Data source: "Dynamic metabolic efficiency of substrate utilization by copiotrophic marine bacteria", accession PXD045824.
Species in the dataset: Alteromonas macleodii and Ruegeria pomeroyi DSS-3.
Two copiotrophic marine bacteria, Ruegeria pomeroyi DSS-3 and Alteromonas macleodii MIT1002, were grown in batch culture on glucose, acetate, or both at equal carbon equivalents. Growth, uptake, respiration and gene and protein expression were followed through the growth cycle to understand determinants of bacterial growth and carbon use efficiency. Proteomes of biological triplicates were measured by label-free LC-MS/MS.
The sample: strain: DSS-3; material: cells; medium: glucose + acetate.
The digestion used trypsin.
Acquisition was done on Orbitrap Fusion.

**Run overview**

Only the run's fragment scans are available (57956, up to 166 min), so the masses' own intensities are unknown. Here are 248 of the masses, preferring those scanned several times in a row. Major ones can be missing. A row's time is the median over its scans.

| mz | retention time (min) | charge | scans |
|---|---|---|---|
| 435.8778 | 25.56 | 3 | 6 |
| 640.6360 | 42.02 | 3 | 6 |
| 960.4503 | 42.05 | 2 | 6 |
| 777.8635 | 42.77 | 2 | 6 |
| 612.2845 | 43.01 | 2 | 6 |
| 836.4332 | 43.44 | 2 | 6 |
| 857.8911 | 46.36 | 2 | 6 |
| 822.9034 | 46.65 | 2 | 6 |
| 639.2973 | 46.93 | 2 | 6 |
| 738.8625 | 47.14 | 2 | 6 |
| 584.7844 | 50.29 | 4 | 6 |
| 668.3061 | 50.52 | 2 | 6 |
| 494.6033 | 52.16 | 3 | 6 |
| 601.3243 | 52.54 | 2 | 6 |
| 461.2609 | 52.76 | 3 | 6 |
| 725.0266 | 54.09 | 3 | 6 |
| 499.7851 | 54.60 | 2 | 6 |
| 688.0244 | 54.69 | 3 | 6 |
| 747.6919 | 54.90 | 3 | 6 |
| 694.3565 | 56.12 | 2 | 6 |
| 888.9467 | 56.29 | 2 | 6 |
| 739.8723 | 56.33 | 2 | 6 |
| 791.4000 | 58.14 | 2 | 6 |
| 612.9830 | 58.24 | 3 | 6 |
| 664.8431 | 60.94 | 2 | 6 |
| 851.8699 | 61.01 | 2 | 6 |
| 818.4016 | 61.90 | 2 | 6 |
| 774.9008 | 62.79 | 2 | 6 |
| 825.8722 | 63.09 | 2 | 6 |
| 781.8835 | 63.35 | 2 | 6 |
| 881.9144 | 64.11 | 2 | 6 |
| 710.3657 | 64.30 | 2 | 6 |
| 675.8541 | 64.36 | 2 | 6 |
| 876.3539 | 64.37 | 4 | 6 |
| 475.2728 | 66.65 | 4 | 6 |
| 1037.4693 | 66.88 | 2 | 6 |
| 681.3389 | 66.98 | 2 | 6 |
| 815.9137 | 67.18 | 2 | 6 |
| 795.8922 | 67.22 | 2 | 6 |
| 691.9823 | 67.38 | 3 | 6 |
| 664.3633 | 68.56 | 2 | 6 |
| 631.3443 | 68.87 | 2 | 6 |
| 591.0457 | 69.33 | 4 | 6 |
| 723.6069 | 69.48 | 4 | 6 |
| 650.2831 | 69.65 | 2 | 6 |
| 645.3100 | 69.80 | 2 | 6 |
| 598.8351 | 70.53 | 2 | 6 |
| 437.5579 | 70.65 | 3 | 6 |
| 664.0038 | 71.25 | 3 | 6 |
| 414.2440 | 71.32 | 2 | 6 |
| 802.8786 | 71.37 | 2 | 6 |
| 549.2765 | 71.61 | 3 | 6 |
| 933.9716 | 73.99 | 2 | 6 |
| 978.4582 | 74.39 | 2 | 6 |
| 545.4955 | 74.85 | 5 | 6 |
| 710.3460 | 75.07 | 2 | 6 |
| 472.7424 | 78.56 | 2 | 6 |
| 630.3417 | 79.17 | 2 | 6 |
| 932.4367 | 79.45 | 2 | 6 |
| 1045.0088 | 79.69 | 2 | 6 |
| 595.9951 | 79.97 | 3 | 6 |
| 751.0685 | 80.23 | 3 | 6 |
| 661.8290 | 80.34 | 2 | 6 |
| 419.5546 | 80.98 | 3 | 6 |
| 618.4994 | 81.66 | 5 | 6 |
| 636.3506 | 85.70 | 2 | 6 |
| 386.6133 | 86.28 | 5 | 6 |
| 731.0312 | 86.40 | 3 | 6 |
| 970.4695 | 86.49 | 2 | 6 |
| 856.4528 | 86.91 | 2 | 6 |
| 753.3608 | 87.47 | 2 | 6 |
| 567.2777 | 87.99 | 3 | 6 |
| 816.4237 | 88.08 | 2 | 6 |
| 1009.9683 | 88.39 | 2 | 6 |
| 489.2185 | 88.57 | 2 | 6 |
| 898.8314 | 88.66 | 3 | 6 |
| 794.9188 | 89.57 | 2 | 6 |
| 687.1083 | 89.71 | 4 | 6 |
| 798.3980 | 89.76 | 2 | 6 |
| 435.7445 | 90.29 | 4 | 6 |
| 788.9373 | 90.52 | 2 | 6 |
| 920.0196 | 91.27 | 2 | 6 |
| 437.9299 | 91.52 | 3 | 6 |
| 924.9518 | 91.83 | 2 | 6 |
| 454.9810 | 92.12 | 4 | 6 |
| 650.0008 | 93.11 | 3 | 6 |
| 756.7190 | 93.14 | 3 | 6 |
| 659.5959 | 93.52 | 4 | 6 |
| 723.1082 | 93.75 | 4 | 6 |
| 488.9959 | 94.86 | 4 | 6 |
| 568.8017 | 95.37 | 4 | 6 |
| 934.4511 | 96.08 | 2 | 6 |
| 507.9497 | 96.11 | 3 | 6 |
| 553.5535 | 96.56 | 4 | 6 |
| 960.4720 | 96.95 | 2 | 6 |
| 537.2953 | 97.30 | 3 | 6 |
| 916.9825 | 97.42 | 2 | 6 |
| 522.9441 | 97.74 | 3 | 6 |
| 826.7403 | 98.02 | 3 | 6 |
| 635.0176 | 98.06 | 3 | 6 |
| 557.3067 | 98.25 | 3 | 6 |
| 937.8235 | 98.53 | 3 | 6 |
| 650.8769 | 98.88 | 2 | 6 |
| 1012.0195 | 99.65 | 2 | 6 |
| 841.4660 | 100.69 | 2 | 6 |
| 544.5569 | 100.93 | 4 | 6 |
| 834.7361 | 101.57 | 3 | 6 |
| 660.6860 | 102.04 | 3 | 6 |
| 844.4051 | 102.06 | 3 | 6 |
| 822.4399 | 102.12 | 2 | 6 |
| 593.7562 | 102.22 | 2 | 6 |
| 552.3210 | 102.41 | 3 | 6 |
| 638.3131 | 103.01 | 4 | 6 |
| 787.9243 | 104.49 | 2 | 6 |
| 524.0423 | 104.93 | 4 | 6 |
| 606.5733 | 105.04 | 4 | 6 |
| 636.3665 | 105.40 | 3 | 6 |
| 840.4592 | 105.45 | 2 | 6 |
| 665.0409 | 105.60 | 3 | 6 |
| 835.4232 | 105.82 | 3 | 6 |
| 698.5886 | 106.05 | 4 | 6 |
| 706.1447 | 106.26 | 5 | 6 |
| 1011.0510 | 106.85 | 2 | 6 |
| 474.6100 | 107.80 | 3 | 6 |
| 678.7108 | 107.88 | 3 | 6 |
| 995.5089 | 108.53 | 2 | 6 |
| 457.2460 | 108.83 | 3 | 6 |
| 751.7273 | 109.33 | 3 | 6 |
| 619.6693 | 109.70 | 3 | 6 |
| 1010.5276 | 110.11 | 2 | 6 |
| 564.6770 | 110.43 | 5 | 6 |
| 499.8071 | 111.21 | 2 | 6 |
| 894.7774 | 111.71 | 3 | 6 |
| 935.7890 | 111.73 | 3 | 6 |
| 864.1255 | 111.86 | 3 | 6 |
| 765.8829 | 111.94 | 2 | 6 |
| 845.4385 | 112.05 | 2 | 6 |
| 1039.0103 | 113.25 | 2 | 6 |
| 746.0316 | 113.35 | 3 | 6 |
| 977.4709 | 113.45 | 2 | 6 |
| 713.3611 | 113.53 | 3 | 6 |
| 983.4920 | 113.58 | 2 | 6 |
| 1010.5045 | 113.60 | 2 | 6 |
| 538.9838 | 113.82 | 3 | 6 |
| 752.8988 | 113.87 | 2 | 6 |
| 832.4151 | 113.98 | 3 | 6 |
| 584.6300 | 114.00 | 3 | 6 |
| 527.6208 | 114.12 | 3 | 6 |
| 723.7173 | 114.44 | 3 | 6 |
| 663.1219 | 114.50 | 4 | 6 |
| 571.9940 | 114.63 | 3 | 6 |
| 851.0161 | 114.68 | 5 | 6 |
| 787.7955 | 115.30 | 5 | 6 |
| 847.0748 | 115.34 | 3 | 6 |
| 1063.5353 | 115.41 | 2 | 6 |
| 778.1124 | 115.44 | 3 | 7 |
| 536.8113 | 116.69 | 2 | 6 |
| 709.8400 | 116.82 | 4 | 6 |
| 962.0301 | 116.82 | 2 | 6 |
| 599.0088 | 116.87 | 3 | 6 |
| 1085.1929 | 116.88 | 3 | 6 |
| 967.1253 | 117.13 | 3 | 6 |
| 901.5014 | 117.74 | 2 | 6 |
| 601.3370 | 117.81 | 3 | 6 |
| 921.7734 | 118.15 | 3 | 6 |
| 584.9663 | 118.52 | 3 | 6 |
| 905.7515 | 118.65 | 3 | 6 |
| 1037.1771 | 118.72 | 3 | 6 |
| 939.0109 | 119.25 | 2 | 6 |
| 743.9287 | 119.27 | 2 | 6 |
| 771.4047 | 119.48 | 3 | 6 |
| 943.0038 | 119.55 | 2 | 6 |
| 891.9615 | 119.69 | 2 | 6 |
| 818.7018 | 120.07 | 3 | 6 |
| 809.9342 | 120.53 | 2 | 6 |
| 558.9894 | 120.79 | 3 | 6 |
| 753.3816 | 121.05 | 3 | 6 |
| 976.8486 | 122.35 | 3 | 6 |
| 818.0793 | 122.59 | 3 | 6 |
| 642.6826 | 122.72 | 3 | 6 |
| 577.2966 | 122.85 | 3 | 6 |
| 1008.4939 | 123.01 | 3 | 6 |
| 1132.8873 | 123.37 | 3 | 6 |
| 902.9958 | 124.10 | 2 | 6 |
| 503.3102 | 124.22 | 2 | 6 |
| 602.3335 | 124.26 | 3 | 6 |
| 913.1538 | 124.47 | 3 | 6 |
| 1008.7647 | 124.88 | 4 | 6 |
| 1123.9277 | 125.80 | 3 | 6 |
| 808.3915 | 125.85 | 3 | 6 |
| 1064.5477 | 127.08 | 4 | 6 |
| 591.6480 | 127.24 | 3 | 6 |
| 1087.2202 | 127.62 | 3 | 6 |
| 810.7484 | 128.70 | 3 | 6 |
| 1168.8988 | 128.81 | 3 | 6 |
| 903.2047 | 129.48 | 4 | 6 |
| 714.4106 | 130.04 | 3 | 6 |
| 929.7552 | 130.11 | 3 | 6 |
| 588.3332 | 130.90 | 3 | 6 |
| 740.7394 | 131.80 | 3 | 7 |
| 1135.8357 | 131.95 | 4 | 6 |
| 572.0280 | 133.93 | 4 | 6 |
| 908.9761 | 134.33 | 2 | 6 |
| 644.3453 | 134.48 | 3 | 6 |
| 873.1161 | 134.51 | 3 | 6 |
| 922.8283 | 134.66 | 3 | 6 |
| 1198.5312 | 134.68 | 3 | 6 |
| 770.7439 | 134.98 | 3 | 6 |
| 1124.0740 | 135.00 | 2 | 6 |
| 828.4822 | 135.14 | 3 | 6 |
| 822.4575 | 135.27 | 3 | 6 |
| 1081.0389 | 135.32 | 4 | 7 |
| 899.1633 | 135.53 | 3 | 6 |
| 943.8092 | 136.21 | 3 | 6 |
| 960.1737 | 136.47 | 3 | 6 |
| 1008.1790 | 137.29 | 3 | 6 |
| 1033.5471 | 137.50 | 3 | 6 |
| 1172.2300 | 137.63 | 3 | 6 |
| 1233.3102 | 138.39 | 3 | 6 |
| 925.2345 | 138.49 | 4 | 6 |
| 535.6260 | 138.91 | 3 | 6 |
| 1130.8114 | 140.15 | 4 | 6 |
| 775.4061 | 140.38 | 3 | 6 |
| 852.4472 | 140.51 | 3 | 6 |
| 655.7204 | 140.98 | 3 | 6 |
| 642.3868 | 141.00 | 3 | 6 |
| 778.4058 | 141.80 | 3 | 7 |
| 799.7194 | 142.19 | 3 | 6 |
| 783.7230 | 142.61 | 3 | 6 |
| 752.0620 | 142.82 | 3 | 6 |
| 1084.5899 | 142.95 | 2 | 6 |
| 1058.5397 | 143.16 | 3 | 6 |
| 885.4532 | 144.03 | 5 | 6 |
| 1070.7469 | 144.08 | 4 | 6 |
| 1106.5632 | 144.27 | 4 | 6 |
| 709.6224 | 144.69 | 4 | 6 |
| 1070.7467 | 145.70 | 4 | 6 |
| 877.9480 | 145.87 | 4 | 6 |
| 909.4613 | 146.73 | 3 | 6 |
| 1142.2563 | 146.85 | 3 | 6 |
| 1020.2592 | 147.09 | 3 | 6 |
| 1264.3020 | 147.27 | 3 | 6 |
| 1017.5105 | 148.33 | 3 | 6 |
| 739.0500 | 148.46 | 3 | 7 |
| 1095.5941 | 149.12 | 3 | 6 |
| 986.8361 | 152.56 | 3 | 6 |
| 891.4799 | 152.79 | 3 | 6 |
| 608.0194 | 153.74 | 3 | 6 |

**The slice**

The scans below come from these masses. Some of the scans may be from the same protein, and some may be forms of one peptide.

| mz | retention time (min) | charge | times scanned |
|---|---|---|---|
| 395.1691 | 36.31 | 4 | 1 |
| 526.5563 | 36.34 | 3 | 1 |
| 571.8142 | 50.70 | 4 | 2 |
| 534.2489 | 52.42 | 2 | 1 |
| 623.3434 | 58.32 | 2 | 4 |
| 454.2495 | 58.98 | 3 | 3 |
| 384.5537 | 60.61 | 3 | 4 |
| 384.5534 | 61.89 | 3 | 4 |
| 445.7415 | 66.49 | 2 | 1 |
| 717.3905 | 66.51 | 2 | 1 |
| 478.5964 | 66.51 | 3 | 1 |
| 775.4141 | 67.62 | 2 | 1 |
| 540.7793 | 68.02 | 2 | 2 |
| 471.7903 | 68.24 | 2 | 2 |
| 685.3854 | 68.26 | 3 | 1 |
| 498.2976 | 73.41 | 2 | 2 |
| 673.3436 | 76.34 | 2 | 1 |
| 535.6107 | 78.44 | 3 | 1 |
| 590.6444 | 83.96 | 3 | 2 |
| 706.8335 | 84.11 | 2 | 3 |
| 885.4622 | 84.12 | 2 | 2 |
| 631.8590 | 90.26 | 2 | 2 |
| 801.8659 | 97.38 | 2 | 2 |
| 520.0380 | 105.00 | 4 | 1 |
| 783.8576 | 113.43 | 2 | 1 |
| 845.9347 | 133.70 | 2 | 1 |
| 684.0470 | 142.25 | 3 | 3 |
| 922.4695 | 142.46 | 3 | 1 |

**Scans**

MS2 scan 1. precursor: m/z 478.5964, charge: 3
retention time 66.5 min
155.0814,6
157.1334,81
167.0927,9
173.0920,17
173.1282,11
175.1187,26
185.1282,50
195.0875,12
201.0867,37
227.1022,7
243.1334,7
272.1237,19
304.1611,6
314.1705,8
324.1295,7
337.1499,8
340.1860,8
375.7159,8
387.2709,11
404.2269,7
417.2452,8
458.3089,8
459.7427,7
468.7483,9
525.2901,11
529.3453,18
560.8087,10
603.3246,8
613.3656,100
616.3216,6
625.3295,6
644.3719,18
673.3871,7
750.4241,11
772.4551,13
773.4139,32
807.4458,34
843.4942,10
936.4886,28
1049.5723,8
Peak annotations: 175.12 (y1 +R), 387.27 (y3 +LV), 613.37 (y5 +PE), 750.42 (y6 +H), 375.72 (y6 2+), 807.45 (y7 +G), 404.23 (y7 2+), 936.49 (y8 +E), 468.75 (y8 2+), 1049.57 (y9 +L), 525.29 (y9 2+), 560.81 (y10 2+ +A), 625.33 (y11 2+ +E), 185.13 (b2 +LA), 314.17 (b3 +E), 616.32 (y11-H2O 2+), 157.13 (a2), 167.09 (int GH-CO), 173.09 (int AE-CO), 195.09 (int GH), 201.09 (int AE), 227.10 (int PE), 243.13 (int LE), 272.12 (int AEA), 324.13 (int EGH), 340.19 (int PEL)
Best hit: LAEALEGHPELVR
Probability: 99%
Source protein: O-succinylhomoserine sulfhydrylase (metZ, Q5LTR2)

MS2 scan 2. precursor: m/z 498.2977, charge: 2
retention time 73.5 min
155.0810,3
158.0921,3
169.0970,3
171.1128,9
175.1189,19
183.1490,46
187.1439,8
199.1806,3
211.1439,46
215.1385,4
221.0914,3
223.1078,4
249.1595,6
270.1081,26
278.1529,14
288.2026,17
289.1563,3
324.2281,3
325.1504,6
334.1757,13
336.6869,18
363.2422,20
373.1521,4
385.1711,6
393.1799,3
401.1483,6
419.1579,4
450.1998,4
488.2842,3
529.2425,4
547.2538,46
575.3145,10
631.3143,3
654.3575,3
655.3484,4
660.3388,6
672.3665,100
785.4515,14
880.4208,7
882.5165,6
Peak annotations: 175.12 (y1 +R), 288.20 (y2 +I), 488.28 (y4 +AE), 575.31 (y5 +S), 672.37 (y6 +P), 336.69 (y6 2+), 785.45 (y7 +I), 211.14 (b2 +LP), 324.23 (b3 +I), 158.09 (y1-NH3), 654.36 (y6-H2O), 183.15 (a2), 385.17 (int PSAE)
Best hit: LPIPSAEIR
Probability: 99%
Source protein: Uncharacterized protein (SPO2280, Q5LR51)

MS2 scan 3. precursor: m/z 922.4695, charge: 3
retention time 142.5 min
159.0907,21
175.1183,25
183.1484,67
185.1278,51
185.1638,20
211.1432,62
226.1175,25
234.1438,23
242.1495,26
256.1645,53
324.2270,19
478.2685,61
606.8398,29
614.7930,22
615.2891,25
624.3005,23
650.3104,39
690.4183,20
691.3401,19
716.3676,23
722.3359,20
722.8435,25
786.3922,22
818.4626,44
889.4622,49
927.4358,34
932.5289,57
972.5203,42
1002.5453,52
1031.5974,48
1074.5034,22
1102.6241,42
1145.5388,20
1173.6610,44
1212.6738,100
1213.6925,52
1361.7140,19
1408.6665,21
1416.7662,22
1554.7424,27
Peak annotations: 478.27 (y4), 690.42 (y6 +LV), 932.53 (y9 +NGA), 1031.60 (y10 +V), 1102.62 (y11 +A), 1173.66 (y12 +A), 1361.71 (y14 +GM), 185.13 (b2 +IA), 256.16 (b3 +A), 927.44 (b10), 1074.50 (b11 +F), 1145.54 (b12 +A), 716.37 (y15-NH3 2+), 242.15 (int AAV)
Best hit: IAALEGGEDAFATASGMAAVNGALVSMLK
Probability: 90%
Source protein: O-succinylhomoserine sulfhydrylase (metZ, Q5LTR2)
Probable second peptide in the scan: WKGDIESFAGTSAGFPIIADEGLAVSK (3+, m/z 922.80): 234.14 (y2), 889.46 (y9), 1002.55 (y10), 1212.67 (y12), 1416.77 (y14)

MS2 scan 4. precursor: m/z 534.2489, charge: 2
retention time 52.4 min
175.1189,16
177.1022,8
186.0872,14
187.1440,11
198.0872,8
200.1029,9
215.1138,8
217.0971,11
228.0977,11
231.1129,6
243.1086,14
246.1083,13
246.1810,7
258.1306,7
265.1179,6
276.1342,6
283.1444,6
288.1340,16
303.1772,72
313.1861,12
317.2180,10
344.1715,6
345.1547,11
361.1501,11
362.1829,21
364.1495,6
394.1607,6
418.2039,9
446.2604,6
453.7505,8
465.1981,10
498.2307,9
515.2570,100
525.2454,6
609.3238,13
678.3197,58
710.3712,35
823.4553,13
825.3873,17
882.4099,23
Peak annotations: 175.12 (y1 +R), 303.18 (y3 +GA), 418.20 (y4 +D), 515.26 (y5 +P), 258.13 (y5 2+), 678.32 (y6 +Y), 825.39 (y7 +F), 882.41 (y8 +G), 186.09 (b3 +GGA), 243.11 (b4 +G), 498.23 (y5-NH3), 215.11 (a4), 525.25 (parent-H2O 2+), 276.13 (int AGF)
Best hit: GGAGFYPDGAR
Probability: 99%
Source protein: Glutathione S-transferase family protein (SPO0270, Q5LX57)
Probable second peptide in the scan: SGTLTYEAVK (2+, m/z 534.78): 246.11 (b3), 246.18 (y2), 317.22 (y3), 446.26 (y4), 609.32 (y5), 710.37 (y6), 823.46 (y7)

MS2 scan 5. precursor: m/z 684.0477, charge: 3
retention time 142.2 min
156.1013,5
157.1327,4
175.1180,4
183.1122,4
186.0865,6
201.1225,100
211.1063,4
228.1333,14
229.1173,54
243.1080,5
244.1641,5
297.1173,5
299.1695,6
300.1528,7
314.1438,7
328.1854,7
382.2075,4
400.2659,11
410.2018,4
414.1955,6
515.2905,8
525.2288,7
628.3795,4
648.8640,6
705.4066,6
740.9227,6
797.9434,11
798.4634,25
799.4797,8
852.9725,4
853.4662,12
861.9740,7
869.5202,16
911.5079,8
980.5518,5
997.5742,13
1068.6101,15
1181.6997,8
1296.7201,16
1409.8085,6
Peak annotations: 244.16 (y2 +PK), 400.27 (y3 +R), 515.29 (y4 +D), 628.38 (y5 +I), 869.52 (y8 +ALG), 997.57 (y9 +Q), 1068.61 (y10 +A), 1181.70 (y11 +L), 1296.72 (y12 +D), 648.86 (y12 2+), 1409.81 (y13 +I), 705.41 (y13 2+), 740.92 (y14 2+ +A), 797.94 (y15 2+ +N), 861.97 (y16 2+ +Q), 911.51 (y17 2+ +V), 229.12 (b2 +DI), 328.19 (b3 +V), 980.55 (y9-NH3), 852.97 (y16-H2O 2+), 853.47 (y16-NH3 2+), 211.11 (b2-H2O), 201.12 (a2), 186.09 (int NA), 228.13 (int VQ), 243.11 (int QN), 299.17 (int NAI), 300.15 (int AID), 314.14 (int QNA), 414.20 (int NAID)
Best hit: DIVQNAIDLAQALGIDRPK
Probability: 99%
Source protein: MaoC family protein/phosphate acetyl/butaryl transferase (SPO0115, Q5LWR7)

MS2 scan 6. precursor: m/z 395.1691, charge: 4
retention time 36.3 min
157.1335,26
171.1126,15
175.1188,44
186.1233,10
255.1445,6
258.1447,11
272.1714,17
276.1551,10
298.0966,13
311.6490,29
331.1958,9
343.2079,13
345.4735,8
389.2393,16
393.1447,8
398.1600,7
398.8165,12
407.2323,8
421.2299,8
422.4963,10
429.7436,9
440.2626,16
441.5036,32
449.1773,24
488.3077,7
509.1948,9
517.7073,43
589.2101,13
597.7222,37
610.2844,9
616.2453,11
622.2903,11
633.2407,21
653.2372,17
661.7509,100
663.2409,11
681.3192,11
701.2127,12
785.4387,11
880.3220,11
Peak annotations: 175.12 (y1 +R), 622.29 (y4 +MC(cam)R), 311.65 (y4 2+), 449.18 (y6 2+ +C(cam)D), 517.71 (y7 2+ +H), 345.47 (y7 3+), 597.72 (y8 2+ +C(cam)), 398.82 (y8 3+), 633.24 (y9 2+ +A), 422.50 (y9 3+), 661.75 (y10 2+ +G), 441.50 (y10 3+), 681.32 (b7), 880.32 (y6-NH3), 509.19 (y7-NH3 2+), 589.21 (y8-NH3 2+), 653.24 (y10-NH3 2+), 171.11 (int LG), 298.10 (int C(cam)H)
Best hit: AALGAC(cam)HC(cam)DMC(cam)RR
Probability: 99%
Source protein: CENP-V/GFA domain-containing protein (SPO3769, Q5LLZ5)

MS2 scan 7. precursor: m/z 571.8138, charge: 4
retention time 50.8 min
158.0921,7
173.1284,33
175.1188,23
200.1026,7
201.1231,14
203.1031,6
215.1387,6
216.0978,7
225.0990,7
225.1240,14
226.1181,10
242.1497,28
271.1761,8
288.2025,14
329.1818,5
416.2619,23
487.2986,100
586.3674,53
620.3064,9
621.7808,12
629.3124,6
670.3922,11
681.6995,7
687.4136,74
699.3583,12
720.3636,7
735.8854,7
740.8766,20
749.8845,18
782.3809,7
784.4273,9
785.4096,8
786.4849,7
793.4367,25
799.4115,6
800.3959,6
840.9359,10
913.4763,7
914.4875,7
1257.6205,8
Peak annotations: 175.12 (y1 +R), 288.20 (y2 +I), 416.26 (y3 +Q), 487.30 (y4 +A), 586.37 (y5 +V), 687.41 (y6 +T), 786.48 (y7 +V), 793.44 (y15 2+), 681.70 (y20 3+), 242.15 (b2 +IQ), 329.18 (b3 +S), 699.36 (b14 2+), 749.88 (b15 2+ +T), 799.41 (b16 2+ +V), 158.09 (y1-NH3), 271.18 (y2-NH3), 670.39 (y6-NH3), 784.43 (y15-H2O 2+), 225.12 (b2-NH3), 740.88 (b15-H2O 2+), 840.94 (b17-H2O 2+), 173.13 (int TV-CO), 200.10 (int AQ), 201.12 (int TV), 216.10 (int QS)
Best hit: IQSGANKPSRETAGTVTVAQIR
Probability: 99%
Source protein: Large ribosomal subunit protein uL11 (rplK, Q5LMP9)

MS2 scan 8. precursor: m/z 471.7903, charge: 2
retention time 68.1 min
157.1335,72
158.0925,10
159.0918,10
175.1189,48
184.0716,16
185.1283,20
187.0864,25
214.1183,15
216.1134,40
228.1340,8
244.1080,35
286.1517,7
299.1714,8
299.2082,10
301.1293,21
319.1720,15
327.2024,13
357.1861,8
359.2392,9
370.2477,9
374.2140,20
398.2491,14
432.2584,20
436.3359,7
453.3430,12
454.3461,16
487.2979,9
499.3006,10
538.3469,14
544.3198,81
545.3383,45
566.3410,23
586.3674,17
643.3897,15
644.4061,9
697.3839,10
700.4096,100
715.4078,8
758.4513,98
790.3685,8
Peak annotations: 175.12 (y1 +R), 319.17 (y3 +GS), 432.26 (y4 +I), 545.34 (y5 +I), 644.41 (y6 +V), 758.45 (y8 +GG), 185.13 (b2 +AL), 299.17 (b4 +GG), 158.09 (y1-NH3), 157.13 (a2), 214.12 (int GGV), 228.13 (int LGG), 327.20 (int LGGV)
Best hit: ALGGVIIGSR
Probability: 99%
Source protein: O-succinylhomoserine sulfhydrylase (metZ, Q5LTR2)
Probable second peptide in the scan: GWGVGIAQR (2+, m/z 472.26): 244.11 (b2), 301.13 (b3), 374.21 (y3), 487.30 (y4), 544.32 (y5), 643.39 (y6), 700.41 (y7)

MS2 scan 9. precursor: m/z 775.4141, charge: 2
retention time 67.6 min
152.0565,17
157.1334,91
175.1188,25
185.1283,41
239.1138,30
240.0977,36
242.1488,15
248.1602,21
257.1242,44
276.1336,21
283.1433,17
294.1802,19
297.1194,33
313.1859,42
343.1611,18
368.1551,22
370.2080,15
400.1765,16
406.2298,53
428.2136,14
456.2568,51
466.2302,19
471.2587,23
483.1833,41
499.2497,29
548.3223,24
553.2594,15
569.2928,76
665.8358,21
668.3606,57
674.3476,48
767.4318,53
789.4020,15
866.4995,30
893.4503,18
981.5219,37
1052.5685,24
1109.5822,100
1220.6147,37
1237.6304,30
Peak annotations: 248.16 (y2 +TK), 406.23 (y4 +SA), 569.29 (y5 +Y), 668.36 (y6 +V), 767.43 (y7 +V), 866.50 (y8 +V), 1052.57 (y10 +AD), 1109.58 (y11 +G), 1237.63 (y12 +Q), 185.13 (b2 +AI), 313.19 (b3 +Q), 981.52 (b10), 1220.61 (y12-NH3), 674.35 (y13-H2O 2+), 157.13 (a2), 242.15 (int IQ), 257.12 (int QQ), 343.16 (int GADV), 370.21 (int IQQ)
Best hit: AIQQGADVVVYSATK
Probability: 99%
Source protein: O-succinylhomoserine sulfhydrylase (metZ, Q5LTR2)

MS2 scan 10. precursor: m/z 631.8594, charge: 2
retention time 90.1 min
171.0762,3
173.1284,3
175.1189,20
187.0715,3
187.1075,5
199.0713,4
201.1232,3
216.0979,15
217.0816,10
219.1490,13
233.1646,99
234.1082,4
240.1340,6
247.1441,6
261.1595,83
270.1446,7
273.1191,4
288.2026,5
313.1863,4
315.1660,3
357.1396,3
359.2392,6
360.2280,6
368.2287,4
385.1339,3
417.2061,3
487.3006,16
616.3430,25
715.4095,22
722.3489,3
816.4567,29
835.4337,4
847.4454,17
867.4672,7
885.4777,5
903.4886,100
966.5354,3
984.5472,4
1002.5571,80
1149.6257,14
Peak annotations: 175.12 (y1 +R), 288.20 (y2 +I), 359.24 (y3 +A), 487.30 (y4 +Q), 616.34 (y5 +E), 715.41 (y6 +V), 816.46 (y7 +T), 903.49 (y8 +S), 1002.56 (y9 +V), 1149.63 (y10 +F), 261.16 (b2 +IF), 360.23 (b3 +V), 885.48 (y8-H2O), 984.55 (y9-H2O), 233.16 (a2), 173.13 (int TV-CO), 187.11 (int VS), 201.12 (int TV), 219.15 (int FV-CO), 247.14 (int FV), 313.19 (int QAI)
Best hit: IFVSTVEQAIR
Probability: 99%
Source protein: Nitrogen regulatory protein P-II (glnB-1, Q5LR38)

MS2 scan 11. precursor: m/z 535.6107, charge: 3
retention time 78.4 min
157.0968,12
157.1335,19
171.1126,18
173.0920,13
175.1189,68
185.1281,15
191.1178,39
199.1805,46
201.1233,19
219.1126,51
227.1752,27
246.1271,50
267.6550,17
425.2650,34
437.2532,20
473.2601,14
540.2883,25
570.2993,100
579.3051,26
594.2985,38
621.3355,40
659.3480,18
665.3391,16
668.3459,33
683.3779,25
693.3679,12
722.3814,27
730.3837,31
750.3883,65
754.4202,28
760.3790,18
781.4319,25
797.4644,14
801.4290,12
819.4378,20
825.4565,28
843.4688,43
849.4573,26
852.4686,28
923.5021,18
Peak annotations: 175.12 (y1 +R), 437.25 (y3 +YV), 267.66 (y4 2+ +P), 621.34 (y5 +S), 722.38 (y6 +T), 819.44 (y7 +P), 801.43 (y7-H2O)
Best hit: MKLYYSPTSPYVR
Probability: 99%
Source protein: Glutathione S-transferase family protein (SPO0270, Q5LX57)

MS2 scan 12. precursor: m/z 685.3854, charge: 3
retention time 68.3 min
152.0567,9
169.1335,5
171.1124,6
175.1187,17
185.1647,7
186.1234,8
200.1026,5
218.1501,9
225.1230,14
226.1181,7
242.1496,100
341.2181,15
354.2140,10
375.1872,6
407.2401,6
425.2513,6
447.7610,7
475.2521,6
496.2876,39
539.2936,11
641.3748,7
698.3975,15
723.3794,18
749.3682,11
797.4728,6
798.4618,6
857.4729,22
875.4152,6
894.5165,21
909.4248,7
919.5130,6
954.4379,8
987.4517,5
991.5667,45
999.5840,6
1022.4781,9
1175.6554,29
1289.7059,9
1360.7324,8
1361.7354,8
Peak annotations: 175.12 (y1 +R), 641.37 (y6), 698.40 (y7 +G), 894.52 (y9 +PV), 447.76 (y9 2+), 991.57 (y10 +P), 496.29 (y10 2+), 1175.66 (y12 +PS), 1289.71 (y13 +N), 1360.73 (y14 +A), 857.47 (y18 2+), 242.15 (b2 +LQ), 341.22 (b3 +V), 225.12 (b2-NH3), 171.11 (int LG), 186.12 (int GK), 226.12 (int PAG), 354.21 (int PAGK), 425.25 (int PAGKA), 539.29 (int PAGKAN), 1361.74 (y14 13C)
Best hit: LQVPAGKANPSPPVGPALGQR
Probability: 99%
Source protein: Large ribosomal subunit protein uL11 (rplK, Q5LMP9)

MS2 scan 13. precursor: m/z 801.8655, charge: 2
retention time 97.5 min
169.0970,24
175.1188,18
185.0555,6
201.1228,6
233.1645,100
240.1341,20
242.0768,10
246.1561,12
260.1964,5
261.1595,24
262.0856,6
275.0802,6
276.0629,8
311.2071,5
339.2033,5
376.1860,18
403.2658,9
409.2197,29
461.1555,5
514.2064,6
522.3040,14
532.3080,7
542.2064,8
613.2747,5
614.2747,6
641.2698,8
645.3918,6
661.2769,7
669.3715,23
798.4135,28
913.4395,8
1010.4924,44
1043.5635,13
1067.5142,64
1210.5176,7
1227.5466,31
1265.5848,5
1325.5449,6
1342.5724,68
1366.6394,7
Peak annotations: 175.12 (y1 +R), 246.16 (y2 +A), 409.22 (y3 +Y), 522.30 (y4 +I), 669.37 (y5 +F), 798.41 (y6 +E), 913.44 (y7 +D), 1010.49 (y8 +P), 1067.51 (y9 +G), 1227.55 (y10 +C(cam)), 614.27 (y10 2+), 1342.57 (y11 +D), 261.16 (b2 +FI), 376.19 (b3 +D), 1210.52 (y10-NH3), 1325.54 (y11-NH3), 233.16 (a2), 276.06 (int DC(cam))
Best hit: FIDC(cam)GPDEFIYAR
Probability: 99%
Source protein: O-succinylhomoserine sulfhydrylase (metZ, Q5LTR2)

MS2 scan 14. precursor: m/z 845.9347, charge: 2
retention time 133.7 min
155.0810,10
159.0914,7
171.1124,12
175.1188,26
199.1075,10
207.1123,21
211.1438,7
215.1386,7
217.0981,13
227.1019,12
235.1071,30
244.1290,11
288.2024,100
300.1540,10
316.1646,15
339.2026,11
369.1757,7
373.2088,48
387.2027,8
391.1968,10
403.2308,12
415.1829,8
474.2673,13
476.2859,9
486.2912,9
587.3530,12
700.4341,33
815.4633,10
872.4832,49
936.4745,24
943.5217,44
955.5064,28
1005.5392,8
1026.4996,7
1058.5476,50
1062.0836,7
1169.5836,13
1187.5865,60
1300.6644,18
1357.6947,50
Peak annotations: 175.12 (y1 +R), 288.20 (y2 +L), 403.23 (y3 +D), 474.27 (y4 +A), 587.35 (y5 +L), 700.43 (y6 +L), 815.46 (y7 +D), 872.48 (y8 +G), 943.52 (y9 +A), 1058.55 (y10 +D), 1187.59 (y11 +E), 1300.66 (y12 +L), 1357.69 (y13 +G), 235.11 (b2 +FS), 391.20 (b4 +VG), 1169.58 (y11-H2O), 217.10 (b2-H2O), 316.16 (b3-H2O), 207.11 (a2), 171.11 (int GL), 244.13 (int SVG), 300.15 (int GLE), 415.18 (int GLED)
Best hit: FSVGLEDAGDLLADLR
Probability: 99%
Source protein: O-succinylhomoserine sulfhydrylase (metZ, Q5LTR2)

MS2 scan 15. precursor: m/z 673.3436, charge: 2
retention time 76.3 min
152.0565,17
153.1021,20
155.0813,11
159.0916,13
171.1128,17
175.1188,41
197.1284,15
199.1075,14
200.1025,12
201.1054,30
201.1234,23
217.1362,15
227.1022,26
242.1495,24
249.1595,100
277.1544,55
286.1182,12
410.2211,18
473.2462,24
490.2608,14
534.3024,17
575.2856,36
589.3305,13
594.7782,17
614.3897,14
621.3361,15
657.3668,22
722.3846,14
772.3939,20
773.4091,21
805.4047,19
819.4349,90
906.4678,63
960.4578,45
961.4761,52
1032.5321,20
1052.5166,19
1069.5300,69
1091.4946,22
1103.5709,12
Relative to scan 11, this peptide measures about 259.14 Da lighter. Shared peaks include that scan's y1, y5, y6 and y7.
Peak annotations: 175.12 (y1 +R), 534.30 (y4 +PYV), 621.34 (y5 +S), 722.38 (y6 +T), 819.43 (y7 +P), 410.22 (y7 2+), 906.47 (y8 +S), 1069.53 (y9 +Y), 277.15 (b2 +LY), 249.16 (a2), 171.11 (int PT-CO), 199.11 (int PT)
Best hit: LYYSPTSPYVR
Probability: 99%
Source protein: Glutathione S-transferase family protein (SPO0270, Q5LX57)

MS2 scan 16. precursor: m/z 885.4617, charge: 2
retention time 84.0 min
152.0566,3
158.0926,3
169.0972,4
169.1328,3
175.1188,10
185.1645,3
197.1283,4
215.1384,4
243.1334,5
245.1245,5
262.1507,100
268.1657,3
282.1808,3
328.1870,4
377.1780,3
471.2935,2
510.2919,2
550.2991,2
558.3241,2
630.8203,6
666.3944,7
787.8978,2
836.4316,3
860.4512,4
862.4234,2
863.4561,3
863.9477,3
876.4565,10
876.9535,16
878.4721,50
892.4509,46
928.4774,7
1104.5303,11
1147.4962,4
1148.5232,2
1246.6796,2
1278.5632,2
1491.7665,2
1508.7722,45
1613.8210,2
Peak annotations: 175.12 (y1 +R), 262.15 (y2 +S), 377.18 (y3 +D), 892.45 (y8), 1104.53 (y10 +PD), 630.82 (y11 2+ +R), 197.13 (b2 +VP), 268.17 (b3 +A), 510.29 (b5 +LE), 666.39 (b6 +R), 878.47 (b8 +PD), 1246.68 (b12), 1508.77 (b14 +FD), 158.09 (y1-NH3), 245.12 (y2-NH3), 169.13 (a2), 876.46 (parent-H2O 2+), 876.95 (parent-NH3 2+), 169.10 (int PA), 215.14 (int TL), 243.13 (int LE), 282.18 (int PAL)
Best hit: VPALERPDGPTLFDSR
Probability: 99%
Source protein: Glutathione S-transferase family protein (SPO0270, Q5LX57)

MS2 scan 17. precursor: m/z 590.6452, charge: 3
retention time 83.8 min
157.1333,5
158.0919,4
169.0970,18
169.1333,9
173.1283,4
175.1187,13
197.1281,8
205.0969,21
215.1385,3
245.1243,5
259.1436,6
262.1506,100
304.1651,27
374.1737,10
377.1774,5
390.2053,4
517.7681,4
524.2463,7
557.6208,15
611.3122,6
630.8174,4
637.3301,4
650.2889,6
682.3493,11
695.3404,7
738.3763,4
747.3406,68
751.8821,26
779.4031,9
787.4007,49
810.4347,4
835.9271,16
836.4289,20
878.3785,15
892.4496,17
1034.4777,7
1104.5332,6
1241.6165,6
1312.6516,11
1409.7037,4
Same neutral mass as scan 16, in a different charge state and at about the same time. Shared peaks include scan 16's b2, y1, y2, y3, y8, y10 and y11 2+.
Peak annotations: 175.12 (y1 +R), 262.15 (y2 +S), 377.18 (y3 +D), 524.25 (y4 +F), 637.33 (y5 +L), 738.38 (y6 +T), 892.45 (y8 +GP), 1104.53 (y10 +PD), 630.82 (y11 2+ +R), 695.34 (y12 2+ +E), 751.88 (y13 2+ +L), 787.40 (y14 2+ +A), 835.93 (y15 2+ +P), 557.62 (y15 3+), 197.13 (b2 +VP), 158.09 (y1-NH3), 245.12 (y2-NH3), 169.13 (a2), 169.10 (int PA), 215.14 (int TL), 836.43 (y15 2+ 13C)
Best hit: VPALERPDGPTLFDSR
Probability: 99%
Source protein: Glutathione S-transferase family protein (SPO0270, Q5LX57)

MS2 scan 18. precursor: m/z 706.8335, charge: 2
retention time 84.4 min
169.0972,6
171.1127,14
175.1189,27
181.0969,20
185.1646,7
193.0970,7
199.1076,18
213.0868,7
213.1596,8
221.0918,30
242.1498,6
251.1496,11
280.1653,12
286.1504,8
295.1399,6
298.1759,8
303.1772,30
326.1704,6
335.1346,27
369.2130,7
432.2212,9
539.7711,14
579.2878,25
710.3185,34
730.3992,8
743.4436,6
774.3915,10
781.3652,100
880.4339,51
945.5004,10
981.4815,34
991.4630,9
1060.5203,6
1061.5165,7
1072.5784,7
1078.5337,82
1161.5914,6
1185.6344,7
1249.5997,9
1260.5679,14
Peak annotations: 175.12 (y1 +R), 303.18 (y2 +Q), 432.22 (y3 +E), 579.29 (y4 +F), 781.37 (y6 +AM), 880.43 (y7 +V), 981.48 (y8 +T), 1078.53 (y9 +P), 539.77 (y9 2+), 1249.60 (y11 +GN), 221.09 (b2 +YG), 335.13 (b3 +N), 286.15 (y2-NH3), 1060.52 (y9-H2O), 1061.52 (y9-NH3), 193.10 (a2), 171.11 (int VA), 181.10 (int PT-H2O), 199.11 (int PT), 280.17 (int PTV-H2O), 298.18 (int PTV), 369.21 (int PTVA)
Best hit: YGNPTVAMFEQR
Probability: 99%
Source protein: O-succinylhomoserine sulfhydrylase (metZ, Q5LTR2)

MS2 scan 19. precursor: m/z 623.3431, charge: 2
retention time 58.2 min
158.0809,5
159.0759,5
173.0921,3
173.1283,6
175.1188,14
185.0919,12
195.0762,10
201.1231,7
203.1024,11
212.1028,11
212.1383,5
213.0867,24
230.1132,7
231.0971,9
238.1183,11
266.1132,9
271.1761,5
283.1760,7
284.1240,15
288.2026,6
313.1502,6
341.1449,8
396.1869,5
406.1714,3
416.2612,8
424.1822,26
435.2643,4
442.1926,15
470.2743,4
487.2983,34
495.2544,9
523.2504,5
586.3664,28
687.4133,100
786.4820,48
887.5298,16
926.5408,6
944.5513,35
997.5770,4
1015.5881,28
Against scan 7, the neutral mass is about 1038.55 Da lighter. Shared peaks include that scan's y1, y2, y3, y4, y5, y6 and y7.
Peak annotations: 175.12 (y1 +R), 288.20 (y2 +I), 416.26 (y3 +Q), 487.30 (y4 +A), 586.37 (y5 +V), 687.41 (y6 +T), 786.48 (y7 +V), 887.53 (y8 +T), 944.55 (y9 +G), 1015.59 (y10 +A), 231.10 (b2 +ET), 271.18 (y2-NH3), 470.27 (y4-NH3), 435.26 (y8-H2O 2+), 926.54 (y9-H2O), 997.58 (y10-H2O), 213.09 (b2-H2O), 284.12 (b3-H2O), 341.14 (b4-H2O), 442.19 (b5-H2O), 203.10 (a2), 159.08 (int GT), 173.09 (int TA), 173.13 (int TV-CO), 201.12 (int TV), 212.10 (int TAG-H2O), 230.11 (int TAG)
Best hit: ETAGTVTVAQIR
Probability: 99%
Source protein: Large ribosomal subunit protein uL11 (rplK, Q5LMP9)

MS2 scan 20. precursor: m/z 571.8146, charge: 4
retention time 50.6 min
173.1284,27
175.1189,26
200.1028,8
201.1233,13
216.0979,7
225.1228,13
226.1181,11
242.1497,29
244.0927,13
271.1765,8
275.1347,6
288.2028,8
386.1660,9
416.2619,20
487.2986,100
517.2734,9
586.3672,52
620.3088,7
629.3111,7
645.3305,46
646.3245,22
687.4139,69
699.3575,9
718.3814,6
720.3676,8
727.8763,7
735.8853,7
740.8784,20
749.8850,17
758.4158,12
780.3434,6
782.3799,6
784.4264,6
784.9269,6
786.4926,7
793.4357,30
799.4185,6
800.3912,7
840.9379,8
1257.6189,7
Same precursor as scan 7 and at about the same time. Shared peaks include scan 7's b16 2+, y1, y2, y3, y4, y5, y6 and y15 2+.
Peak annotations: 175.12 (y1 +R), 288.20 (y2 +I), 416.26 (y3 +Q), 487.30 (y4 +A), 586.37 (y5 +V), 687.41 (y6 +T), 793.44 (y15 2+), 242.15 (b2 +IQ), 699.36 (b14 2+), 749.89 (b15 2+ +T), 799.42 (b16 2+ +V), 271.18 (y2-NH3), 784.43 (y15-H2O 2+), 784.93 (y15-NH3 2+), 225.12 (b2-NH3), 740.88 (b15-H2O 2+), 840.94 (b17-H2O 2+), 173.13 (int TV-CO), 200.10 (int AQ), 201.12 (int TV), 216.10 (int QS)
Best hit: IQSGANKPSRETAGTVTVAQIR
Probability: 90%
Source protein: Large ribosomal subunit protein uL11 (rplK, Q5LMP9)

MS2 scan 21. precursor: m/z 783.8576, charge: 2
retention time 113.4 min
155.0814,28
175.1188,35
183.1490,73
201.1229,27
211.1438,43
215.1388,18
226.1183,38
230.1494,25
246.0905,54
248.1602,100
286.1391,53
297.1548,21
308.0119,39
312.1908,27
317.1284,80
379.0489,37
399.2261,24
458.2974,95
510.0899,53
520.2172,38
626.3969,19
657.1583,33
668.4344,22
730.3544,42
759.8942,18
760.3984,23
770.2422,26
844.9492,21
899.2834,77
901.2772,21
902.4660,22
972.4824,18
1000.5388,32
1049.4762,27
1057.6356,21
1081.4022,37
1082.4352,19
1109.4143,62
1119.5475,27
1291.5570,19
Peak annotations: no assignments
Best hit: none found

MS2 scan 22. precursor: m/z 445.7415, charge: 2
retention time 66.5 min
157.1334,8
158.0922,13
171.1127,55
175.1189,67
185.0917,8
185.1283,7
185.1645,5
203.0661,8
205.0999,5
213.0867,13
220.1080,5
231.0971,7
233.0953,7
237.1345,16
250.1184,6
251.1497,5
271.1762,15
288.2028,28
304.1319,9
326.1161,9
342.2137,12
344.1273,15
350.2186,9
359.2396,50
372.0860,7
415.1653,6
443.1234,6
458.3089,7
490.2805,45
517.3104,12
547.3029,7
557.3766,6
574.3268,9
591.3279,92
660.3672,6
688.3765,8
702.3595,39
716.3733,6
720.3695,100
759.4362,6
Peak annotations: 175.12 (y1 +R), 288.20 (y2 +L), 359.24 (y3 +A), 490.28 (y4 +M), 591.33 (y5 +T), 720.37 (y6 +E), 171.11 (b2 +GL), 158.09 (y1-NH3), 271.18 (y2-NH3), 342.21 (y3-NH3), 702.36 (y6-H2O), 157.13 (int AL-CO), 185.13 (int AL), 205.10 (int TM-CO), 213.09 (int ET-H2O), 231.10 (int ET), 233.10 (int TM), 304.13 (int TMA)
Best hit: GLETMALR
Probability: 65%
Not ruled out: GIETMALR, probability 35%
Mass alone cannot separate the I and L versions.
Source protein: O-succinylhomoserine sulfhydrylase (metZ, Q5LTR2)

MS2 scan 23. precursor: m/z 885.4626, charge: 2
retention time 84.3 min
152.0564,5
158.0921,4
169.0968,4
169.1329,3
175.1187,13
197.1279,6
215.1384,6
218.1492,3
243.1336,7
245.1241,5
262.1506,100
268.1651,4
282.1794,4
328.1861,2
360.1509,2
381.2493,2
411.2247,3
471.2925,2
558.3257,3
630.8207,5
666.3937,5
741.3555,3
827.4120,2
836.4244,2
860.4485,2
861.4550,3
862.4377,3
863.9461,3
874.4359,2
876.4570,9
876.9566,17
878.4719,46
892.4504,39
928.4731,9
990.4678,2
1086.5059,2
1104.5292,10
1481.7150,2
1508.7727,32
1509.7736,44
The same precursor as scan 16 and at about the same time. Shared peaks include scan 16's b6, b8, b14, y1, y2, y8, y10 and y11 2+.
Peak annotations: 175.12 (y1 +R), 262.15 (y2 +S), 892.45 (y8), 1104.53 (y10 +PD), 630.82 (y11 2+ +R), 197.13 (b2 +VP), 268.17 (b3 +A), 381.25 (b4 +L), 666.39 (b6 +ER), 878.47 (b8 +PD), 1508.77 (b14), 158.09 (y1-NH3), 245.12 (y2-NH3), 360.15 (y3-NH3), 874.44 (y8-H2O), 827.41 (y15-NH3 2+), 169.13 (a2), 876.46 (parent-H2O 2+), 876.96 (parent-NH3 2+), 169.10 (int PA), 215.14 (int TL), 243.13 (int LE), 282.18 (int PAL), 411.22 (int PALE), 1509.77 (b14 13C)
Best hit: VPALERPDGPTLFDSR
Probability: 99%
Source protein: Glutathione S-transferase family protein (SPO0270, Q5LX57)

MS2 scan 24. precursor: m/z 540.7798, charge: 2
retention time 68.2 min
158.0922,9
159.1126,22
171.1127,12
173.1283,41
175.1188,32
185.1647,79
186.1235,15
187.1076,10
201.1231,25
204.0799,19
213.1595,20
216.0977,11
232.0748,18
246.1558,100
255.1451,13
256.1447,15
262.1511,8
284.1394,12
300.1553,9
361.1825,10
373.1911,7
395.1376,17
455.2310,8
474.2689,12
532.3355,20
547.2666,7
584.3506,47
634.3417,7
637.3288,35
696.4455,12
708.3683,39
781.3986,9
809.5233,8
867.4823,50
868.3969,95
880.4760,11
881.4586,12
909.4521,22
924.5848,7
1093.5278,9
Peak annotations: 175.12 (y1 +R), 246.16 (y2 +A), 361.18 (y3 +D), 474.27 (y4 +L), 637.33 (y5 +Y), 708.37 (y6 +A), 868.40 (y7 +C(cam)), 213.16 (b2 +VI), 373.19 (b3 +C(cam)), 158.09 (y1-NH3), 185.16 (a2), 204.08 (int C(cam)A-CO), 232.07 (int C(cam)A), 300.16 (int LDA), 395.14 (int C(cam)AY)
Best hit: VIC(cam)AYLDAR
Probability: 99%
Source protein: Glutathione S-transferase family protein (SPO0270, Q5LX57)

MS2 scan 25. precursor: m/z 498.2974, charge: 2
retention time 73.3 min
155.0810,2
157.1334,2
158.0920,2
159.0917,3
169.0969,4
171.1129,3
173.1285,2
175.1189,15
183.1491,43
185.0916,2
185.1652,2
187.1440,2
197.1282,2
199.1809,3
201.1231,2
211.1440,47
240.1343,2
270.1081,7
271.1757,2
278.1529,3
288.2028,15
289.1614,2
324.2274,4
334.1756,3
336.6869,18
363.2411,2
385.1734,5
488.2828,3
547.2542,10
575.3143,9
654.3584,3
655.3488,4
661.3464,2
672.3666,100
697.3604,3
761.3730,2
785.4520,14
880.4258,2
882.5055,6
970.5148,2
The same precursor as scan 2 and at about the same time. Recurring here: that scan's b3, y1, y2, y4, y5, y6, y6 2+ and y7.
Peak annotations: 175.12 (y1 +R), 288.20 (y2 +I), 488.28 (y4 +AE), 575.31 (y5 +S), 672.37 (y6 +P), 336.69 (y6 2+), 785.45 (y7 +I), 882.51 (y8 +P), 211.14 (b2 +LP), 324.23 (b3 +I), 158.09 (y1-NH3), 271.18 (y2-NH3), 654.36 (y6-H2O), 183.15 (a2), 185.09 (int PS), 385.17 (int PSAE)
Best hit: LPIPSAEIR
Probability: 99%
Source protein: Uncharacterized protein (SPO2280, Q5LR51)

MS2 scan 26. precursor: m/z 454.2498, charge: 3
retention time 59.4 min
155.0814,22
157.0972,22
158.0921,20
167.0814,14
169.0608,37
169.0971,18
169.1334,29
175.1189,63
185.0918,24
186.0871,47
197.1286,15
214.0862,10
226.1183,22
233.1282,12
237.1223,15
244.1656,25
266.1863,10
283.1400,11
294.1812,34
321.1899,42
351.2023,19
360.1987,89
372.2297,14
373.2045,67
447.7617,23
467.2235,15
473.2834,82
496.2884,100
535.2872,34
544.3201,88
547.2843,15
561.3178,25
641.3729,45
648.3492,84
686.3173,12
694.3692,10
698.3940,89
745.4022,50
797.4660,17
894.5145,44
Compared with scan 12, the neutral mass is about 693.41 Da lighter. The peaks in common include scan 12's y1, y6, y7, y9, y9 2+ and y10 2+.
Peak annotations: 175.12 (y1 +R), 360.20 (y3 +GQ), 473.28 (y4 +L), 544.32 (y5 +A), 641.37 (y6 +P), 321.19 (y6 2+), 698.39 (y7 +G), 797.47 (y8 +V), 894.51 (y9 +P), 447.76 (y9 2+), 496.29 (y10 2+ +P), 186.09 (b2 +AN), 283.14 (b3 +P), 467.22 (b5 +SP), 169.06 (b2-NH3), 158.09 (a2), 155.08 (int GP), 157.10 (int VG), 167.08 (int PS-H2O), 169.10 (int PA), 169.13 (int PV-CO), 185.09 (int PS), 197.13 (int PV), 226.12 (int GPA), 294.18 (int PPV), 351.20 (int PPVG), 535.29 (int PSPPVG)
Best hit: ANPSPPVGPALGQR
Probability: 99%
Source protein: Large ribosomal subunit protein uL11 (rplK, Q5LMP9)

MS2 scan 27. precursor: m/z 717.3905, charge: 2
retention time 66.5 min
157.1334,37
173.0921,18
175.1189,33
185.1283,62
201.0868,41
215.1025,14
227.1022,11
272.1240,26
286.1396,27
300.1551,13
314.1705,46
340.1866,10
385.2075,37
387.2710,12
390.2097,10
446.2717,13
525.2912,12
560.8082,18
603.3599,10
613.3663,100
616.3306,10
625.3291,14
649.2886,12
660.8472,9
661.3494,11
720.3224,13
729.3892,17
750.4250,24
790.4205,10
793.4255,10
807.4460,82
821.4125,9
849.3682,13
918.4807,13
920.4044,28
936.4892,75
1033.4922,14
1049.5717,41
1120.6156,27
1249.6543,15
Same neutral mass as scan 1, in a different charge state and at about the same time. Shared peaks include that scan's y5, y6, y7, y8, y9, y9 2+, y10 2+ and y11 2+.
Peak annotations: 175.12 (y1 +R), 387.27 (y3 +LV), 613.37 (y5 +PE), 750.43 (y6 +H), 807.45 (y7 +G), 936.49 (y8 +E), 1049.57 (y9 +L), 525.29 (y9 2+), 1120.62 (y10 +A), 560.81 (y10 2+), 1249.65 (y11 +E), 625.33 (y11 2+), 660.85 (y12 2+ +A), 185.13 (b2 +LA), 314.17 (b3 +E), 385.21 (b4 +A), 821.41 (b8), 790.42 (y7-NH3), 616.33 (y11-H2O 2+), 157.13 (a2), 173.09 (int AE-CO), 201.09 (int AE), 227.10 (int PE), 272.12 (int AEA), 300.16 (int LEG), 340.19 (int PEL), 661.35 (y12 2+ 13C)
Best hit: LAEALEGHPELVR
Probability: 99%
Source protein: O-succinylhomoserine sulfhydrylase (metZ, Q5LTR2)

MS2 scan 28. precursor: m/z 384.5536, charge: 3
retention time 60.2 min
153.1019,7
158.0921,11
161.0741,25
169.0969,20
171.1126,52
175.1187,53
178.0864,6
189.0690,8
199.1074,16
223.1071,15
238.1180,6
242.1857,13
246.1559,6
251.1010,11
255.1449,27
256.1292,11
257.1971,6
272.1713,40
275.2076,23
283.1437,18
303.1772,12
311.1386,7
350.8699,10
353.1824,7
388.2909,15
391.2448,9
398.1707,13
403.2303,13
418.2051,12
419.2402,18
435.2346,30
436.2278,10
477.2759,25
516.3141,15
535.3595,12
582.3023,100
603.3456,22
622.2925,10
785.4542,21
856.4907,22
Peak annotations: 275.21 (y2 +KK), 388.29 (y3 +L), 535.36 (y4 +F), 785.45 (y6 +SY), 856.49 (y7 +A), 477.28 (y8 2+ +P), 350.87 (y9 3+ +P), 199.11 (b2 +TP), 257.20 (y2-H2O), 171.11 (a2), 238.12 (int PAS-H2O), 256.13 (int PAS), 353.18 (int PPAS), 398.17 (int SYF)
Best hit: TPPASYFLKK
Probability: 99%
Source protein: Large ribosomal subunit protein uL11 (rplK, Q5LMP9)

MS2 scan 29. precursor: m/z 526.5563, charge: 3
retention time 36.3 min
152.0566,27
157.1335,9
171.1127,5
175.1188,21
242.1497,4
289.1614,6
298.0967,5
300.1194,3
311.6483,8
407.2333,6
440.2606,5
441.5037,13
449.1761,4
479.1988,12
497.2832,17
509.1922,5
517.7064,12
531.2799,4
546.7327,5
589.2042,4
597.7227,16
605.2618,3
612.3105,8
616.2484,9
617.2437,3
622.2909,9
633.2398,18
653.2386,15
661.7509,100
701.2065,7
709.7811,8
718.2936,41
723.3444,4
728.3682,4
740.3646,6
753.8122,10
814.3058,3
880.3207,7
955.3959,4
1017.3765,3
The same neutral mass as scan 6, in a different charge state and at about the same time. Shared peaks include that scan's y4, y4 2+, y6 2+, y7 2+, y8 2+, y9 2+, y10 2+ and y10 3+.
Peak annotations: 175.12 (y1 +R), 622.29 (y4 +MC(cam)R), 311.65 (y4 2+), 449.18 (y6 2+ +C(cam)D), 517.71 (y7 2+ +H), 597.72 (y8 2+ +C(cam)), 633.24 (y9 2+ +A), 661.75 (y10 2+ +G), 441.50 (y10 3+), 718.29 (y11 2+ +L), 479.20 (y11 3+), 753.81 (y12 2+ +A), 605.26 (y4-NH3), 880.32 (y6-NH3), 1017.38 (y7-NH3), 509.19 (y7-NH3 2+), 589.20 (y8-NH3 2+), 653.24 (y10-NH3 2+), 709.78 (y11-NH3 2+), 171.11 (int LG), 242.15 (int ALG), 298.10 (int C(cam)H)
Best hit: AALGAC(cam)HC(cam)DMC(cam)RR
Probability: 99%
Source protein: CENP-V/GFA domain-containing protein (SPO3769, Q5LLZ5)

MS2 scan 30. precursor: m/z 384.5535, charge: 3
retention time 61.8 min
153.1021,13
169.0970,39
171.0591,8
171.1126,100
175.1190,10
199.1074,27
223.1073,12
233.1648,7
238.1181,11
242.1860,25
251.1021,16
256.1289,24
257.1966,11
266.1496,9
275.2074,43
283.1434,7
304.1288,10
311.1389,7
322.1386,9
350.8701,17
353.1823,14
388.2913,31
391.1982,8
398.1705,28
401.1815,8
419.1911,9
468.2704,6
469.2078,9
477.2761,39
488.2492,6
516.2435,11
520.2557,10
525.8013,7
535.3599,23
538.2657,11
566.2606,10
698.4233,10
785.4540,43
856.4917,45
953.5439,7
The same precursor as scan 28, but 2 min later. Recurring here: that scan's b2, y2, y3, y4, y6, y7, y8 2+ and y9 3+.
Peak annotations: 275.21 (y2 +KK), 388.29 (y3 +L), 535.36 (y4 +F), 698.42 (y5 +Y), 785.45 (y6 +S), 856.49 (y7 +A), 953.54 (y8 +P), 477.28 (y8 2+), 525.80 (y9 2+ +P), 350.87 (y9 3+), 199.11 (b2 +TP), 257.20 (y2-H2O), 468.27 (y8-H2O 2+), 171.11 (a2), 169.10 (int PA), 223.11 (int SY-CO), 238.12 (int PAS-H2O), 242.19 (int LK), 251.10 (int SY), 256.13 (int PAS), 266.15 (int PPA), 283.14 (int YF-CO), 304.13 (int ASY-H2O), 311.14 (int YF), 322.14 (int ASY), 353.18 (int PPAS), 398.17 (int SYF), 419.19 (int PASY), 469.21 (int ASYF), 516.24 (int PPASY), 566.26 (int PASYF)
Best hit: TPPASYFLKK
Probability: 99%
Source protein: Large ribosomal subunit protein uL11 (rplK, Q5LMP9)

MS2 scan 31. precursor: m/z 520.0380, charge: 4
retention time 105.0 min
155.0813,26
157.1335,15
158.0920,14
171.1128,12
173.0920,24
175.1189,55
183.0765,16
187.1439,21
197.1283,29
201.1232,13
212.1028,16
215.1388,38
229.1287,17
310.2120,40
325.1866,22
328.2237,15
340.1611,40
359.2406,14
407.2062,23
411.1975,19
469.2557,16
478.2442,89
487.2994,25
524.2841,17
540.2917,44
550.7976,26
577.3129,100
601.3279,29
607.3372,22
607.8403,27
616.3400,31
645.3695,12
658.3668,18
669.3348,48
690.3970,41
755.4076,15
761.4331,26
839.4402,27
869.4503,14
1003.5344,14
Compared with scan 10, the neutral mass is about 814.42 Da heavier. Shared peaks include scan 10's y1, y3, y4 and y5.
Peak annotations: 175.12 (y1 +R), 359.24 (y3 +AI), 487.30 (y4 +Q), 616.34 (y5 +E), 173.09 (b3 2+ +TDK), 158.09 (y1-NH3)
Best hit: TDKIGDGKIFVSTVEQAIR
Probability: 90%
Source protein: Nitrogen regulatory protein P-II (glnB-1, Q5LR38)

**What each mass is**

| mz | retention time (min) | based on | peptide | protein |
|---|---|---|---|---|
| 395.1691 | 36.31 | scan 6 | AALGAC(cam)HC(cam)DMC(cam)RR | CENP-V/GFA domain-containing protein (Q5LLZ5) |
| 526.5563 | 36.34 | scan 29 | AALGAC(cam)HC(cam)DMC(cam)RR | CENP-V/GFA domain-containing protein (Q5LLZ5) |
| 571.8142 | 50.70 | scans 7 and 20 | IQSGANKPSRETAGTVTVAQIR | rplK |
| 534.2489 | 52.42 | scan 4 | GGAGFYPDGAR | Glutathione S-transferase family protein (Q5LX57) |
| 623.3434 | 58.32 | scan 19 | ETAGTVTVAQIR | rplK |
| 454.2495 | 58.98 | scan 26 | ANPSPPVGPALGQR | rplK |
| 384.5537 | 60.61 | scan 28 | TPPASYFLKK | rplK |
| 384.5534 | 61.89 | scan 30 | TPPASYFLKK | rplK |
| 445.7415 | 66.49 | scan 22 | GLETMALR (I or L uncertain) | metZ |
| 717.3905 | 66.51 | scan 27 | LAEALEGHPELVR | metZ |
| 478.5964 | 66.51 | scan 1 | LAEALEGHPELVR | metZ |
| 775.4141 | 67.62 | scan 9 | AIQQGADVVVYSATK | metZ |
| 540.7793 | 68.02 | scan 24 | VIC(cam)AYLDAR | Glutathione S-transferase family protein (Q5LX57) |
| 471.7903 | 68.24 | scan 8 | ALGGVIIGSR | metZ |
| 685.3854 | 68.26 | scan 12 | LQVPAGKANPSPPVGPALGQR | rplK |
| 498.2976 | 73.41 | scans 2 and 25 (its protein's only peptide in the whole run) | LPIPSAEIR | Uncharacterized protein (Q5LR51) (rests on one peptide) |
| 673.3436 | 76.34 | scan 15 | LYYSPTSPYVR | Glutathione S-transferase family protein (Q5LX57) |
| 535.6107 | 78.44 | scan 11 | MKLYYSPTSPYVR | Glutathione S-transferase family protein (Q5LX57) |
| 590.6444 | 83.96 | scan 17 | VPALERPDGPTLFDSR | Glutathione S-transferase family protein (Q5LX57) |
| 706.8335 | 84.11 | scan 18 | YGNPTVAMFEQR | metZ |
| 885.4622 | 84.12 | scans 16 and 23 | VPALERPDGPTLFDSR | Glutathione S-transferase family protein (Q5LX57) |
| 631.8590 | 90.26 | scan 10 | IFVSTVEQAIR | glnB-1 |
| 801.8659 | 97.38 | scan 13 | FIDC(cam)GPDEFIYAR | metZ |
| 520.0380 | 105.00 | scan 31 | TDKIGDGKIFVSTVEQAIR | glnB-1 |
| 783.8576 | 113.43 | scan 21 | no label | - |
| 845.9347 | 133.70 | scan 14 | FSVGLEDAGDLLADLR | metZ |
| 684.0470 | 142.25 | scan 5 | DIVQNAIDLAQALGIDRPK | MaoC family protein/phosphate acetyl/butaryl transferase (Q5LWR7) |
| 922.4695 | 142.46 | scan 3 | IAALEGGEDAFATASGMAAVNGALVSMLK | metZ |

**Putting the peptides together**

- Scans 1, 3, 8, 9, 13, 14, 18, 22 and 27: 8 peptides of O-succinylhomoserine sulfhydrylase (metZ, Q5LTR2). These scans cover residues 46-99, 194-208, 216-225, 254-261, 272-284 and 373-388 of its 396 residues.
- Scans 4, 11, 15, 16, 17, 23 and 24: 5 peptides of Glutathione S-transferase family protein (SPO0270, Q5LX57). These scans cover residues 1-13 and 53-88 of its 203 residues.
- Scans 7, 12, 19, 20, 26, 28 and 30: 5 peptides of Large ribosomal subunit protein uL11 (rplK, Q5LMP9). These scans cover residues 11-31, 73-82 and 86-107 of its 141 residues.
- Scans 10 and 31: 2 peptides of Nitrogen regulatory protein P-II (glnB-1, Q5LR38). These scans cover residues 83-101 of its 112 residues.